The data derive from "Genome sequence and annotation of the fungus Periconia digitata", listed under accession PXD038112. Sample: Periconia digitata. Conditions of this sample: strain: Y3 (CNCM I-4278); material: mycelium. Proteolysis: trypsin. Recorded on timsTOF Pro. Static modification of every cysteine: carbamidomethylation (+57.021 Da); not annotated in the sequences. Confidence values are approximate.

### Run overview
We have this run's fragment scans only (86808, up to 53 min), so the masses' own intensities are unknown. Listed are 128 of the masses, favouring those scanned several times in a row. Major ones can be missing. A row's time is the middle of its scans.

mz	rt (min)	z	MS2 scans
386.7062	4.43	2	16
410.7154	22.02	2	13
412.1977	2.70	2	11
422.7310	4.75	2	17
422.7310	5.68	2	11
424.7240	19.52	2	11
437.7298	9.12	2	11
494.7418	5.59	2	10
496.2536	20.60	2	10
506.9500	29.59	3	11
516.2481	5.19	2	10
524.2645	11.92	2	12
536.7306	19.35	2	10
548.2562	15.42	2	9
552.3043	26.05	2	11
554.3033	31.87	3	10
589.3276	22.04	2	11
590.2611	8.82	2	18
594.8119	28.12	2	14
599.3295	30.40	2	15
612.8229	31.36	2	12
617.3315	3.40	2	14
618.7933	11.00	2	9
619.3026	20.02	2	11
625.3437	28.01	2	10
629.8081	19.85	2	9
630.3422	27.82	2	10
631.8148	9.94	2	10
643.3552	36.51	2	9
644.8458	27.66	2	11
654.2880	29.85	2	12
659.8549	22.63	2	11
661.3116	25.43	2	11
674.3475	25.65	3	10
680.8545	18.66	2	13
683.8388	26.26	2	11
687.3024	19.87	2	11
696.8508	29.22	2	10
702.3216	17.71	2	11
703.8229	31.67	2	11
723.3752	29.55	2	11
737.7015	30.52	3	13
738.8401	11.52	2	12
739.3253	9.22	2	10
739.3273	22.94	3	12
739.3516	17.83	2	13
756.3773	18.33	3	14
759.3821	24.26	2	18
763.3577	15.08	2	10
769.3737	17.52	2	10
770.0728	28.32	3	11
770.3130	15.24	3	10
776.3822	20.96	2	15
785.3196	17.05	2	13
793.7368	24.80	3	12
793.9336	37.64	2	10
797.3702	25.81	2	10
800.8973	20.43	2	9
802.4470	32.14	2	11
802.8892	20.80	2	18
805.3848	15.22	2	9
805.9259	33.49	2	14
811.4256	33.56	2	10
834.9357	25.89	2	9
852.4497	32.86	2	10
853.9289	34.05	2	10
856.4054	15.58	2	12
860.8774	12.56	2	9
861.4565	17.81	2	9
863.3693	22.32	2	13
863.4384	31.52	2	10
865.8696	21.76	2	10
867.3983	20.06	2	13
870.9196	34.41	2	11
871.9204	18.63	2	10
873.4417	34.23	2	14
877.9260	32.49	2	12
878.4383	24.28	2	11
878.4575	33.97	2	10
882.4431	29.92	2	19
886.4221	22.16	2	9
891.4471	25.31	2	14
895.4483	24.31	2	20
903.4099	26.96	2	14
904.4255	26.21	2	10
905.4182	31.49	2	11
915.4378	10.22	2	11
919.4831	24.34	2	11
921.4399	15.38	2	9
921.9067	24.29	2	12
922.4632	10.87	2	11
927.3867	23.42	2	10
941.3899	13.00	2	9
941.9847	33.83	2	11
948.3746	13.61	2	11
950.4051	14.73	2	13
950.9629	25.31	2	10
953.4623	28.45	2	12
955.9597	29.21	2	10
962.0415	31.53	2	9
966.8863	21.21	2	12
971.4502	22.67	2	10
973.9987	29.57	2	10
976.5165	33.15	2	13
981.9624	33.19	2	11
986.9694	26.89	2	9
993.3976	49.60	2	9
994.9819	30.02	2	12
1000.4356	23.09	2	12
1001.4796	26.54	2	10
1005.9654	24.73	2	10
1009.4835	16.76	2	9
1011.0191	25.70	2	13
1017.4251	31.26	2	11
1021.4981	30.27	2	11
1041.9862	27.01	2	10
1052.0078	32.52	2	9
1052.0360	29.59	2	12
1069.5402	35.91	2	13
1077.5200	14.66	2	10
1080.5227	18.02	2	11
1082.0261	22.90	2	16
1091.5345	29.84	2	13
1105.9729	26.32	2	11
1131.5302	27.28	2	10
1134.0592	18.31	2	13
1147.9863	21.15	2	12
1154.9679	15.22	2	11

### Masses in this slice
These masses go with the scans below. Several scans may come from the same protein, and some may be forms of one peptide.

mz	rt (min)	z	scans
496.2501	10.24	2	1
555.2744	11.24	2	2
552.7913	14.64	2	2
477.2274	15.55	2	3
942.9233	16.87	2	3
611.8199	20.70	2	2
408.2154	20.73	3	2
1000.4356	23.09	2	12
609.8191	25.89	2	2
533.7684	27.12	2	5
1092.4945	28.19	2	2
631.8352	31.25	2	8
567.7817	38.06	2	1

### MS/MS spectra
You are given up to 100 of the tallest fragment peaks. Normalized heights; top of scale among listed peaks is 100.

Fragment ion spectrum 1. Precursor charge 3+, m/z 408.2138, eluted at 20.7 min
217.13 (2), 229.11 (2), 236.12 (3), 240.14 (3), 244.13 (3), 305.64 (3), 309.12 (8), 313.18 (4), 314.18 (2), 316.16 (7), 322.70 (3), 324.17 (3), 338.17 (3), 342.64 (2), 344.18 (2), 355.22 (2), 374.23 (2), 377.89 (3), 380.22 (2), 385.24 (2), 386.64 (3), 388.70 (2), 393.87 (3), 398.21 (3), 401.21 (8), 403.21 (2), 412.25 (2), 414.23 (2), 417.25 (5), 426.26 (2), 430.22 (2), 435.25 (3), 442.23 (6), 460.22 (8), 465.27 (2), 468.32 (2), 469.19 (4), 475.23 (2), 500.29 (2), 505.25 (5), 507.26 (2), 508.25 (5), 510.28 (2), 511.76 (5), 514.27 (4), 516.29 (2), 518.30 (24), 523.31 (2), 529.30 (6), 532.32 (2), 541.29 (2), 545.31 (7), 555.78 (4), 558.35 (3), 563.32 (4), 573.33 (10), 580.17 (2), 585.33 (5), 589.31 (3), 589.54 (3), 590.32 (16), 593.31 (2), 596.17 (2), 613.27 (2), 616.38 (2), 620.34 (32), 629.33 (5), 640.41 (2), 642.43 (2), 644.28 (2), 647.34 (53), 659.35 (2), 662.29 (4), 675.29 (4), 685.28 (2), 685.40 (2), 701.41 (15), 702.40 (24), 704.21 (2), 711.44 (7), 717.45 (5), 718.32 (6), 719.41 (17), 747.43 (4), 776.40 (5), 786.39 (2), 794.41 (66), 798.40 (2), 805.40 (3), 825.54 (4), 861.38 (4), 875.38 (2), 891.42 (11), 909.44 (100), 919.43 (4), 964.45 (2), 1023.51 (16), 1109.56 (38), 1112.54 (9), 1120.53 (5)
Peak assignments: y5++ at 324.17, y6-H2O++ at 388.70, y3 at 417.25, y4-H2O at 500.29, y8++ at 511.76, y4 at 518.30, y5-H2O at 629.33, y5 at 647.34, y6-H2O at 776.40, y6 at 794.41, y7-H2O at 891.42, y7 at 909.44, y9 at 1109.56
Leading candidate: LSLDFETNKR - very high, 99%

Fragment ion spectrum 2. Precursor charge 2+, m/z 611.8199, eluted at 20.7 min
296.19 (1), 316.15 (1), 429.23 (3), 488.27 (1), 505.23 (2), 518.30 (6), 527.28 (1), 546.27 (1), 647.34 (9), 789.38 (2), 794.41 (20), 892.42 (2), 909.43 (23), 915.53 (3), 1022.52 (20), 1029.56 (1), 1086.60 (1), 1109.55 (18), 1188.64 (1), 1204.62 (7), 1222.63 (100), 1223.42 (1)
Same neutral mass as scan 1, in a different charge state and at about the same time. Shared peaks include that scan's y4, y5, y6, y7 and y9.
Peak assignments: b3-H2O at 296.19, internal SLD at 316.15, b4 at 429.23, y4 at 518.30, y9-H2O++ at 546.27, y5 at 647.34, y6 at 794.41, y7 at 909.43, y8 at 1022.52, y9 at 1109.55, precursor at 1222.63
Leading candidate: LSLDFETNKR - very high, 99%

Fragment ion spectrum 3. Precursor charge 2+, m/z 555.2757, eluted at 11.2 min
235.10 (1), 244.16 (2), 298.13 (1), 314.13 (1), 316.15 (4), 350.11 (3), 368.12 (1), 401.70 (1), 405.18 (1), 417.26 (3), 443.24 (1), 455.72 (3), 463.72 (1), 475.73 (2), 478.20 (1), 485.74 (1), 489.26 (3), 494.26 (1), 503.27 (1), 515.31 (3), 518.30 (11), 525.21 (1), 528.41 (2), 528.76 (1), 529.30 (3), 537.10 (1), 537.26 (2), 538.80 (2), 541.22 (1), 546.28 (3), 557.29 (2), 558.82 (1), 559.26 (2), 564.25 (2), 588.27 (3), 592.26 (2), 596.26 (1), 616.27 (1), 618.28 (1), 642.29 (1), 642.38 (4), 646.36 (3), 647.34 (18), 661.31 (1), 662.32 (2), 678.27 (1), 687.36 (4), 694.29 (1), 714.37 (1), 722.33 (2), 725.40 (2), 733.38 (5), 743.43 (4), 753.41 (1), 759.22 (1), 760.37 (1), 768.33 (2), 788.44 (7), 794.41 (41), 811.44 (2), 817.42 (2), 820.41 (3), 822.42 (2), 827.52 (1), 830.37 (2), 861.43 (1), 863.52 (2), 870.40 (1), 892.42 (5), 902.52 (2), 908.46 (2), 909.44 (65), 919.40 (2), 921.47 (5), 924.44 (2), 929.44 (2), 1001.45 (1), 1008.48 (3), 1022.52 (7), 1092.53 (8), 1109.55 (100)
Against scan 1, the neutral mass is about 113.08 Da lighter. The peaks in common include scan 1's y3, y4, y5, y6 and y7.
Peak assignments: b3 at 316.15, y3 at 417.26, y4 at 518.30, precursor-H2O++ at 546.28, b5 at 592.26, y5 at 647.34, y6 at 794.41, y7-NH3 at 892.42, y7 at 909.44, y8 at 1022.52, precursor at 1109.55
Leading candidate: SLDFETNKR - very high, 99%

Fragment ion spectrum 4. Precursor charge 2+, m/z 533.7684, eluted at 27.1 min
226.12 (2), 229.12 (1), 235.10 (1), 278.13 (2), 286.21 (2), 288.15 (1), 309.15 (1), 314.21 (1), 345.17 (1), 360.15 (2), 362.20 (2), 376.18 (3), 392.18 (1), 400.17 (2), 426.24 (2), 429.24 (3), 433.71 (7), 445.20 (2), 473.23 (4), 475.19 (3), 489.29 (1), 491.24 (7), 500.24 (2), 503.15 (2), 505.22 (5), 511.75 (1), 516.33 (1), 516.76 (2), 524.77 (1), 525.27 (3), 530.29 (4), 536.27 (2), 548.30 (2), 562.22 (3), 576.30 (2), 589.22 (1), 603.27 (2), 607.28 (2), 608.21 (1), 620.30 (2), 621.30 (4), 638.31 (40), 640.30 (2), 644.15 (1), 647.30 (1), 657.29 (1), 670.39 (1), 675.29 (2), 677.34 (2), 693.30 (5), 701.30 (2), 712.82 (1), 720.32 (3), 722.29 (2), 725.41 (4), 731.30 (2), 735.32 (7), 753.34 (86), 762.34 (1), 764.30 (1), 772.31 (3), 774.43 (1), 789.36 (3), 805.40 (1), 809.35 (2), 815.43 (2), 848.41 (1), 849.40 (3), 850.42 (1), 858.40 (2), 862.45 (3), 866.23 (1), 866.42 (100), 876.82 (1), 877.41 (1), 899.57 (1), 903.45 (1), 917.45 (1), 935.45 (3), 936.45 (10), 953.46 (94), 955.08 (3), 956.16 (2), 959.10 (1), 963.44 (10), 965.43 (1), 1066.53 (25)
Against scan 1, the neutral mass is about 156.10 Da lighter. Moved by the same mass, divided by the ion's charge: that scan's y4 to 362.20 (y3 here), y5 to 491.24 (y4 here), y6 to 638.31 (y5 here), y7 to 753.34 (y6 here), y8++ to 433.71 (y7++ here).
Peak assignments: internal LD at 229.12, a3 at 286.21, b3 at 314.21, y3-NH3 at 345.17, y3 at 362.20, internal LDF at 376.18, b4 at 429.24, y7++ at 433.71, y4-H2O at 473.23, y4 at 491.24, internal LDFE at 505.22, precursor-H2O++ at 524.77, precursor-NH3++ at 525.27, a5 at 548.30, b5 at 576.30, y5-H2O at 620.30, y5-NH3 at 621.30, y5 at 638.31, y6-H2O at 735.32, y6 at 753.34, y7-H2O at 848.41, y7-NH3 at 849.40, y7 at 866.42, y8-H2O at 935.45, y8-NH3 at 936.45, y8 at 953.46, precursor at 1066.53
Leading candidate: LSLDFETNK - very high, 99%

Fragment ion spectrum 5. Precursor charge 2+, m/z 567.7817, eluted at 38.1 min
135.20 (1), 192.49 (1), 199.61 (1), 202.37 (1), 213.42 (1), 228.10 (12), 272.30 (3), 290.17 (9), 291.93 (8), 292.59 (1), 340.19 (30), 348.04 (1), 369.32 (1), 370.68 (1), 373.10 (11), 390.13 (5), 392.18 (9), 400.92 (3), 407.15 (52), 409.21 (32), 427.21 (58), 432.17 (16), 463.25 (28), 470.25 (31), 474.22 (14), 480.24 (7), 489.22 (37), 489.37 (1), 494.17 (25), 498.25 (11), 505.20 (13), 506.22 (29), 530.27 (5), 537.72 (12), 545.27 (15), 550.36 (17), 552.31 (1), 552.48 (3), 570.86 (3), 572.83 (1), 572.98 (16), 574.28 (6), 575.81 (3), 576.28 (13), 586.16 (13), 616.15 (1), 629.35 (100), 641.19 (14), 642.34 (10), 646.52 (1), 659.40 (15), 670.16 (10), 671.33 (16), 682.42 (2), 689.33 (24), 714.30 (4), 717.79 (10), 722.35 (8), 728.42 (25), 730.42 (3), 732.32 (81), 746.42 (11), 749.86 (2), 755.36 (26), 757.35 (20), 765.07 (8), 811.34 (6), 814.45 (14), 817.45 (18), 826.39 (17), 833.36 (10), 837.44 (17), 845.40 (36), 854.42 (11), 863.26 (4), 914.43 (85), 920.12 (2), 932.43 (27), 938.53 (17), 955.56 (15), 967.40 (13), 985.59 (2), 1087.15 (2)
Peak assignments: y3 at 290.17, b3-NH3 at 390.13, b3 at 407.15, internal PEIS at 427.21, internal PEISA at 498.25, b4 at 506.22, y6 at 629.35, b6-H2O at 714.30, y7 at 728.42, b6 at 732.32, b7 at 845.40, b8-H2O at 914.43, b8 at 932.43
Leading candidate: DQYVPEISAL - high, 95%

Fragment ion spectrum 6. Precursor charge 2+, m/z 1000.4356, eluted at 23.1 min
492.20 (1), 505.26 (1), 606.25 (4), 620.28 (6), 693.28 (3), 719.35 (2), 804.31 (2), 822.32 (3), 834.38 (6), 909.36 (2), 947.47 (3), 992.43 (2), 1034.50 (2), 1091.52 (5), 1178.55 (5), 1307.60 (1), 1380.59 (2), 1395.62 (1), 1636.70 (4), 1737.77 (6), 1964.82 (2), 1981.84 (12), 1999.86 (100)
Peak assignments: b4 at 492.20, y4 at 505.26, b5 at 606.25, y5 at 620.28, b6 at 693.28, y6 at 719.35, b7-H2O at 804.31, b7 at 822.32, y7 at 834.38, b8 at 909.36, y8 at 947.47, y9 at 1034.50, y10 at 1091.52, y11 at 1178.55, y12 at 1307.60, b13 at 1380.59, y15 at 1636.70, y16 at 1737.77, precursor at 1999.86
Leading candidate: DFTQNSESGSLDVDQETK - very high, 99%

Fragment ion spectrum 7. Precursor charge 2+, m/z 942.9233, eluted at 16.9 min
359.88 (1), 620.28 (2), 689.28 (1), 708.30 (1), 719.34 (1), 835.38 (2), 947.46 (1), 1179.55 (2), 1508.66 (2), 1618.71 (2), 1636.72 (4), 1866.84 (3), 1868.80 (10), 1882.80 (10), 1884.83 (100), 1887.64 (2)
Against scan 6, the neutral mass is about 115.02 Da lighter. Recurring here: scan 6's y5, y8 and y15.
Peak assignments: y5 at 620.28, b6-H2O at 689.28, y8 at 947.46, b14 at 1508.66, y15-H2O at 1618.71, y15 at 1636.72
Leading candidate: FTQNSESGSLDVDQETK - high, 90%

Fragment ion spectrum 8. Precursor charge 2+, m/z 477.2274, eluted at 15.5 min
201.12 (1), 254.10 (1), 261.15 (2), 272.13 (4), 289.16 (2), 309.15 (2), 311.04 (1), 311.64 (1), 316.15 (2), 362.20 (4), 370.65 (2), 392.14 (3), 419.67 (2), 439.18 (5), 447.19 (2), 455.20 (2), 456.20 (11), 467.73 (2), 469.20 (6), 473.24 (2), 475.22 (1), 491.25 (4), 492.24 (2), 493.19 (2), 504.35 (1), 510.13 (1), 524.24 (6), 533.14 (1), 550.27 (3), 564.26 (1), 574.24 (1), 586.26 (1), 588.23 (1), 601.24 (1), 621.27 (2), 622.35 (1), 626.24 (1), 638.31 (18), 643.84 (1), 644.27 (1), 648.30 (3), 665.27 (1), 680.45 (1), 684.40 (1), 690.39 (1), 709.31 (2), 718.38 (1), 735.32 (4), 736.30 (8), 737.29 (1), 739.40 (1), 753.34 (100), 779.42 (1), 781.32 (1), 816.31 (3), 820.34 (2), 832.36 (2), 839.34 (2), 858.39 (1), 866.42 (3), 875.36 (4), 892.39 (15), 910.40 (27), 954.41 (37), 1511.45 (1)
Relative to scan 4, the neutral mass is about 113.08 Da lighter. The peaks in common include that scan's y3, y4, y5, y6 and y7. Shifted by that mass: that scan's b4 to 316.15 (b3 here).
Peak assignments: y2 at 261.15, b3 at 316.15, y3 at 362.20, internal DFE at 392.14, y4-H2O at 473.24, y4 at 491.25, b5-H2O at 574.24, y5 at 638.31, y6-H2O at 735.32, y6-NH3 at 736.30, y6 at 753.34, y7 at 866.42
Leading candidate: SLDFETNK - very high, 99%

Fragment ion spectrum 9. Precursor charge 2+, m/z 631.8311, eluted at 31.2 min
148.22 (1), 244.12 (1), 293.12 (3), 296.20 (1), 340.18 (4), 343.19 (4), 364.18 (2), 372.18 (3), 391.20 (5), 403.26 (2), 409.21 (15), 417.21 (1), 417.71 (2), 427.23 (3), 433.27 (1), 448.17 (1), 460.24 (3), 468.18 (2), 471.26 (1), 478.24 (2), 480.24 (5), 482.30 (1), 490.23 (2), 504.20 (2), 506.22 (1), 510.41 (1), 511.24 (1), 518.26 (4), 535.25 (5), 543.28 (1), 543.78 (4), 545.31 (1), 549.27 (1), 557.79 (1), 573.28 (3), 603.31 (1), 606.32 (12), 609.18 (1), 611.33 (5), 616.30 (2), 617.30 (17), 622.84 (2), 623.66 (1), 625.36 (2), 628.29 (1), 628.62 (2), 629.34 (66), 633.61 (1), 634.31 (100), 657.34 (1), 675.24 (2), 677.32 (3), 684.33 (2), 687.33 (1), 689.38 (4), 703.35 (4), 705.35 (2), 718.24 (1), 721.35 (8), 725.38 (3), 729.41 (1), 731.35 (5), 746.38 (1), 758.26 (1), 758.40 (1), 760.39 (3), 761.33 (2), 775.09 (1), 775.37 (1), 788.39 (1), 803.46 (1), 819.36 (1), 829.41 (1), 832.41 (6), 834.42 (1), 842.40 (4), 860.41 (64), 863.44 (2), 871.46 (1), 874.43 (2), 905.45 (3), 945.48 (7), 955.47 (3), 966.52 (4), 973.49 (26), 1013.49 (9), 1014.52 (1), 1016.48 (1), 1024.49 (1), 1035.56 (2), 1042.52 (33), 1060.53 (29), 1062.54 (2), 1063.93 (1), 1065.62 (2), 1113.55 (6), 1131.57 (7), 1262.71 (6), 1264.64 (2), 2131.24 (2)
Compared with scan 5, the neutral mass is about 128.10 Da heavier. Recurring here: that scan's y6. Moved by the same mass: that scan's b3 to 535.25 (b4 here), b4 to 634.31 (b5 here), b6 to 860.41 (b7 here), b7 to 973.49 (b8 here), b8 to 1060.53 (b9 here).
Peak assignments: b2 at 244.12, internal PEI at 340.18, b3 at 372.18, internal QYV at 391.20, y4 at 403.26, b8-H2O++ at 478.24, internal DQYV at 506.22, b4 at 535.25, a5 at 606.32, y6-H2O at 611.33, b5-H2O at 616.30, y6 at 629.34, b5 at 634.31, a7 at 832.41, b7-H2O at 842.40, b7 at 860.41, b8-H2O at 955.47, b8 at 973.49, b9-H2O at 1042.52, b9 at 1060.53, b10-H2O at 1113.55, b10 at 1131.57
Leading candidate: KDQYVPEISAL - very high, 99%

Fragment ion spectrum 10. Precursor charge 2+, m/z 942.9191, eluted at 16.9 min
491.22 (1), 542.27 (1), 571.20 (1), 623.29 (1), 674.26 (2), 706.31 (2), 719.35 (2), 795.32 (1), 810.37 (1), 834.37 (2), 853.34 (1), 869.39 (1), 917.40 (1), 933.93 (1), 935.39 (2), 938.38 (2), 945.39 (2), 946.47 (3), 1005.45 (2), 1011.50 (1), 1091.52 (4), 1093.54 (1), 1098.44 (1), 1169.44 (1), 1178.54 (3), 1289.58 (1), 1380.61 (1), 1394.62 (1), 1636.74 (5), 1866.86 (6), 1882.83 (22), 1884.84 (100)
Relative to scan 6, the neutral mass is about 115.03 Da lighter. The peaks in common include that scan's y6, y7, y10 and y11. Moved by the same mass: that scan's b5 to 491.22 (b4 here).
Peak assignments: b4 at 491.22, y6 at 719.35, y15-NH3++ at 810.37, y7 at 834.37, y16++ at 869.39, precursor-H2O++ at 933.93, b9 at 938.38, y10 at 1091.52, y11 at 1178.54, y12-H2O at 1289.58, b13 at 1380.61, y13 at 1394.62, y15 at 1636.74, precursor at 1884.84
Leading candidate: FTQNSESGSLDVDQETK - very high, 99%

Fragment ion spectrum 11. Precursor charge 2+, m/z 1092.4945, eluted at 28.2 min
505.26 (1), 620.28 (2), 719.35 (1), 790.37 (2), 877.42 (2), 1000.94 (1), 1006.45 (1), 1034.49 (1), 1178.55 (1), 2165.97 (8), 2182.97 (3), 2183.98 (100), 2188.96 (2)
Against scan 6, the neutral mass is about 184.12 Da heavier. Recurring here: scan 6's y4, y5, y6, y9 and y11. Shifted by that mass: scan 6's b5 to 790.37 (b7 here), b7 to 1006.45 (b9 here).
Peak assignments: y4 at 505.26, y5 at 620.28, y6 at 719.35, b7 at 790.37, b9 at 1006.45, y9 at 1034.49, y11 at 1178.55, precursor at 2183.98
Leading candidate: ALDFTQNSESGSLDVDQETK - high, 90%

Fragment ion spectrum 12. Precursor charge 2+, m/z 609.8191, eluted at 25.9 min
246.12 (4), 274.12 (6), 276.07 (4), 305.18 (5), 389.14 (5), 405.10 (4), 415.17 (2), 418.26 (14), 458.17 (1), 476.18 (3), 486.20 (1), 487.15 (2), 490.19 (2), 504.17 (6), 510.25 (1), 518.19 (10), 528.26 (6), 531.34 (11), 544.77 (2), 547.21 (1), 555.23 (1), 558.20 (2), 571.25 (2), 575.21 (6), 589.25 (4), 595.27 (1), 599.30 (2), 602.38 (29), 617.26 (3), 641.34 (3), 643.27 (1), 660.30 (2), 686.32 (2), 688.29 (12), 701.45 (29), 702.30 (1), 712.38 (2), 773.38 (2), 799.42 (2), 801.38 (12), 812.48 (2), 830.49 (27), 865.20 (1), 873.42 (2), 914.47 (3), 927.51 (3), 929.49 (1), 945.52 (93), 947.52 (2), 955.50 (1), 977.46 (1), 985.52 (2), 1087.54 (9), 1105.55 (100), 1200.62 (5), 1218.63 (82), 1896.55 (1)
Peak assignments: b2 at 274.12, y3 at 305.18, b3 at 389.14, internal CDE at 405.10, y4 at 418.26, a4 at 490.19, internal CDEV at 504.17, b4 at 518.19, y5 at 531.34, y10-NH3++ at 544.77, y6 at 602.38, b5 at 617.26, a6 at 660.30, b6 at 688.29, y7 at 701.45, a7 at 773.38, b7 at 801.38, y8-H2O at 812.48, y8 at 830.49, b8 at 914.47, y9-H2O at 927.51, y9 at 945.52, y10-H2O at 1087.54, y10 at 1105.55, precursor at 1218.63
Leading candidate: ICDEVAIIASK - very high, 99%

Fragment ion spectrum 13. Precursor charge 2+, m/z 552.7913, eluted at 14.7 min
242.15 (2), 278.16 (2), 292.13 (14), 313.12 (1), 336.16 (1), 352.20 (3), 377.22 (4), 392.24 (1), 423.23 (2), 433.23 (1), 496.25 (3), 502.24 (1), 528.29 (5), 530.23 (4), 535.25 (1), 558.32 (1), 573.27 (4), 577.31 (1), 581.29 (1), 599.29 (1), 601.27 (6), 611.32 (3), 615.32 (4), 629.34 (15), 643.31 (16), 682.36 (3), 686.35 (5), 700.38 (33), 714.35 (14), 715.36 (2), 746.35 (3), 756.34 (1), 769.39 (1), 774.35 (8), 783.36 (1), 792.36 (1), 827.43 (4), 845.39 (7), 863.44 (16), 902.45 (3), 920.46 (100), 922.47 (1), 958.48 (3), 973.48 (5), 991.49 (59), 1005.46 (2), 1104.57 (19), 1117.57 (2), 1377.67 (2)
Peak assignments: b3 at 242.15, y2 at 278.16, internal THL at 352.20, internal ATHL at 423.23, y9++ at 496.25, y4 at 528.29, y5-H2O at 611.32, y5 at 629.34, y6-H2O at 682.36, a7 at 686.35, y6 at 700.38, b7 at 714.35, b8 at 827.43, y7 at 863.44, y8-H2O at 902.45, y8 at 920.46, b9 at 958.48, y9-H2O at 973.48, y9 at 991.49, precursor at 1104.57
Leading candidate: IAGYATHLMK - very high, 99%

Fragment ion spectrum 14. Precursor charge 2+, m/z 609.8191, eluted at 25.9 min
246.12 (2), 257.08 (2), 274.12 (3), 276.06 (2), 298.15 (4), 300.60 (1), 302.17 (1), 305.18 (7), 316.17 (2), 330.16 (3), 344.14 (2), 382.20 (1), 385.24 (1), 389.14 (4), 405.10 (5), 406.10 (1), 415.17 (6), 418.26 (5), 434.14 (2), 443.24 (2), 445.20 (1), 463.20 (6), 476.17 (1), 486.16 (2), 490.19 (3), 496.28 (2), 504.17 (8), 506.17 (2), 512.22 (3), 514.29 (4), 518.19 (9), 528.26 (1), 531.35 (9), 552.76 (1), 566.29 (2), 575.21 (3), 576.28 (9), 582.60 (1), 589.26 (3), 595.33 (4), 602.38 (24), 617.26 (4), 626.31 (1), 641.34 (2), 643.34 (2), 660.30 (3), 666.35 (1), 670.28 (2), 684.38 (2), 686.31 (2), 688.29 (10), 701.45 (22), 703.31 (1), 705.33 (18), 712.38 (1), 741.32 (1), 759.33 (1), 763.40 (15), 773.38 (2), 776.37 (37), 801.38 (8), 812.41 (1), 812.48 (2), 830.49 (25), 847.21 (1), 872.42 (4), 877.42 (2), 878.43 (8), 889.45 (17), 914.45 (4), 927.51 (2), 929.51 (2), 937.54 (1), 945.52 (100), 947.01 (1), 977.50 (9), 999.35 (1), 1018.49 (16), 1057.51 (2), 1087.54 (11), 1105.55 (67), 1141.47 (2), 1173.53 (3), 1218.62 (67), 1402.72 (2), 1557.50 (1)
The same precursor as scan 12 and at about the same time. Recurring here: that scan's y3, y4, y5, y6, y7, y8, y9 and y10.
Peak assignments: a2 at 246.12, b2 at 274.12, internal CD at 276.06, y3 at 305.18, internal DEV at 344.14, b3 at 389.14, internal CDE at 405.10, y4 at 418.26, a4 at 490.19, b4 at 518.19, y5 at 531.35, a5 at 589.26, y6 at 602.38, b5 at 617.26, a6 at 660.30, b6-H2O at 670.28, b6 at 688.29, y7 at 701.45, a7 at 773.38, b7 at 801.38, y8-H2O at 812.48, y8 at 830.49, b8 at 914.45, y9-H2O at 927.51, y9 at 945.52, y10-H2O at 1087.54, y10 at 1105.55, precursor at 1218.62
Leading candidate: ICDEVAIIASK - very high, 99%

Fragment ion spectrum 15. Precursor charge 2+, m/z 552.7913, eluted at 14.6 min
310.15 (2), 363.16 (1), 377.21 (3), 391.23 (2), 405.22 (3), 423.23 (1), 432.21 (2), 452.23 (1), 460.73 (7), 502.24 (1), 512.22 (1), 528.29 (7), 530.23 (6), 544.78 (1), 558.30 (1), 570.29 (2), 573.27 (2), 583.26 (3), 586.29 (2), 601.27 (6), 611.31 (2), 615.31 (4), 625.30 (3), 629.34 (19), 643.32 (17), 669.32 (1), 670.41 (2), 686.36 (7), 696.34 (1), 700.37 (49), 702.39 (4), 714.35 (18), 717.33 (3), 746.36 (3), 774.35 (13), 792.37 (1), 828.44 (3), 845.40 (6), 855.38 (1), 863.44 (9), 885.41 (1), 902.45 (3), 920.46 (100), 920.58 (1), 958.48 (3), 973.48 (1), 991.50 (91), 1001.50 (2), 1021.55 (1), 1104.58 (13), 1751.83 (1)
The same precursor as scan 13 and at about the same time. Shared peaks include scan 13's b7, b9, y4, y5, y6, y7, y8 and y9.
Peak assignments: internal ATH at 310.15, internal AGYA at 363.16, y3 at 391.23, b8-H2O++ at 405.22, y7++ at 432.21, y8-NH3++ at 452.23, y8++ at 460.73, y4 at 528.29, y5 at 629.34, a7 at 686.36, b7-H2O at 696.34, y6 at 700.37, b7 at 714.35, y7 at 863.44, y8-H2O at 902.45, y8 at 920.46, b9 at 958.48, y9-H2O at 973.48, y9 at 991.50, precursor at 1104.58
Leading candidate: IAGYATHLMK - very high, 99%

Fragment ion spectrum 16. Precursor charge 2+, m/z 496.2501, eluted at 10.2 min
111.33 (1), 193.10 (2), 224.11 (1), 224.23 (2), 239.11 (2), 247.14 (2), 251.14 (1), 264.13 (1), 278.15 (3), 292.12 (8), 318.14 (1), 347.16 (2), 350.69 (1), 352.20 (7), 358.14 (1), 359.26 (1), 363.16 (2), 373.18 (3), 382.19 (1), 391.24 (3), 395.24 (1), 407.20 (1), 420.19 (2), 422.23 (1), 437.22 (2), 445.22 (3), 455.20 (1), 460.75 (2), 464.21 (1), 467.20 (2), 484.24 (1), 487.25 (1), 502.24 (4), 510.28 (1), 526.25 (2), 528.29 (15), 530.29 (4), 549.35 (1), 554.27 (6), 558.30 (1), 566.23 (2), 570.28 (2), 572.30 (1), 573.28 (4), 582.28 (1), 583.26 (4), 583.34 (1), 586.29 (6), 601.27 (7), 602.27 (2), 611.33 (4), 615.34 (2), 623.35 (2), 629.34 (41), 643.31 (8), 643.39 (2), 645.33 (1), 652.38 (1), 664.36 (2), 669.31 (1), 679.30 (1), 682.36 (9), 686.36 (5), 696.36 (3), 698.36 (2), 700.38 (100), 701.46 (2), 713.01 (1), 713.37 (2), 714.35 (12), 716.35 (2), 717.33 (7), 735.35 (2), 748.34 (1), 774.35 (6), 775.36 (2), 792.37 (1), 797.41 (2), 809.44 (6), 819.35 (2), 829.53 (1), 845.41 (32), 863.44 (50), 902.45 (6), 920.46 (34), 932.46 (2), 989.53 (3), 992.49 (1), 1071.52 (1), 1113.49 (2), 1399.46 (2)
Relative to scan 13, the neutral mass is about 113.08 Da lighter. Shared peaks include scan 13's y2, y4, y5, y6, y7 and y8. Moved by the same mass: that scan's b7 to 601.27 (b6 here), b8 to 714.35 (b7 here), b9 to 845.41 (b8 here).
Peak assignments: a3 at 264.13, y2 at 278.15, b3 at 292.12, y6++ at 350.69, internal THL at 352.20, internal HLM at 382.19, y3 at 391.24, b5 at 464.21, precursor-H2O++ at 487.25, y4-H2O at 510.28, y4 at 528.29, a6 at 573.28, b6-H2O at 583.26, b6 at 601.27, y5-H2O at 611.33, y5 at 629.34, y6-H2O at 682.36, a7 at 686.36, b7-H2O at 696.36, y6 at 700.38, b7 at 714.35, b8 at 845.41, y7 at 863.44, y8-H2O at 902.45, y8 at 920.46
Leading candidate: AGYATHLMK - very high, 99%

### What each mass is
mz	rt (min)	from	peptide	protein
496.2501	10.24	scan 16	AGYATHLMK	40S ribosomal protein S17 (A0A9W4UMB0)
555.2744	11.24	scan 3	SLDFETNKR	40S ribosomal protein S17 (A0A9W4UMB0)
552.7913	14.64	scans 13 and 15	IAGYATHLMK	40S ribosomal protein S17 (A0A9W4UMB0)
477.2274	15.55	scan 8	SLDFETNK	40S ribosomal protein S17 (A0A9W4UMB0)
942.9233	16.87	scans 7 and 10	FTQNSESGSLDVDQETK	40S ribosomal protein S17 (A0A9W4UMB0)
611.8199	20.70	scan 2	LSLDFETNKR	40S ribosomal protein S17 (A0A9W4UMB0)
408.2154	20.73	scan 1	LSLDFETNKR	40S ribosomal protein S17 (A0A9W4UMB0)
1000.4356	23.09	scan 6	DFTQNSESGSLDVDQETK	40S ribosomal protein S17 (A0A9W4UMB0)
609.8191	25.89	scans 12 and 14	ICDEVAIIASK	40S ribosomal protein S17 (A0A9W4UMB0)
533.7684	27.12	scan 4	LSLDFETNK	40S ribosomal protein S17 (A0A9W4UMB0)
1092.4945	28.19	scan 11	ALDFTQNSESGSLDVDQETK	40S ribosomal protein S17 (A0A9W4UMB0)
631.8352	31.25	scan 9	KDQYVPEISAL	40S ribosomal protein S17 (A0A9W4UMB0)
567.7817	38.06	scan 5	DQYVPEISAL	40S ribosomal protein S17 (A0A9W4UMB0)

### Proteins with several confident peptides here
- Scans 1, 2, 3, 4, 5, 6, 7, 8, 9, 10, 11, 12, 13, 14, 15 and 16: 12 peptides of 40S ribosomal protein S17 (PDIGIT_LOCUS10593, A0A9W4UMB0). These scans cover residues 24-44, 50-59 and 81-109 of its 147 residues.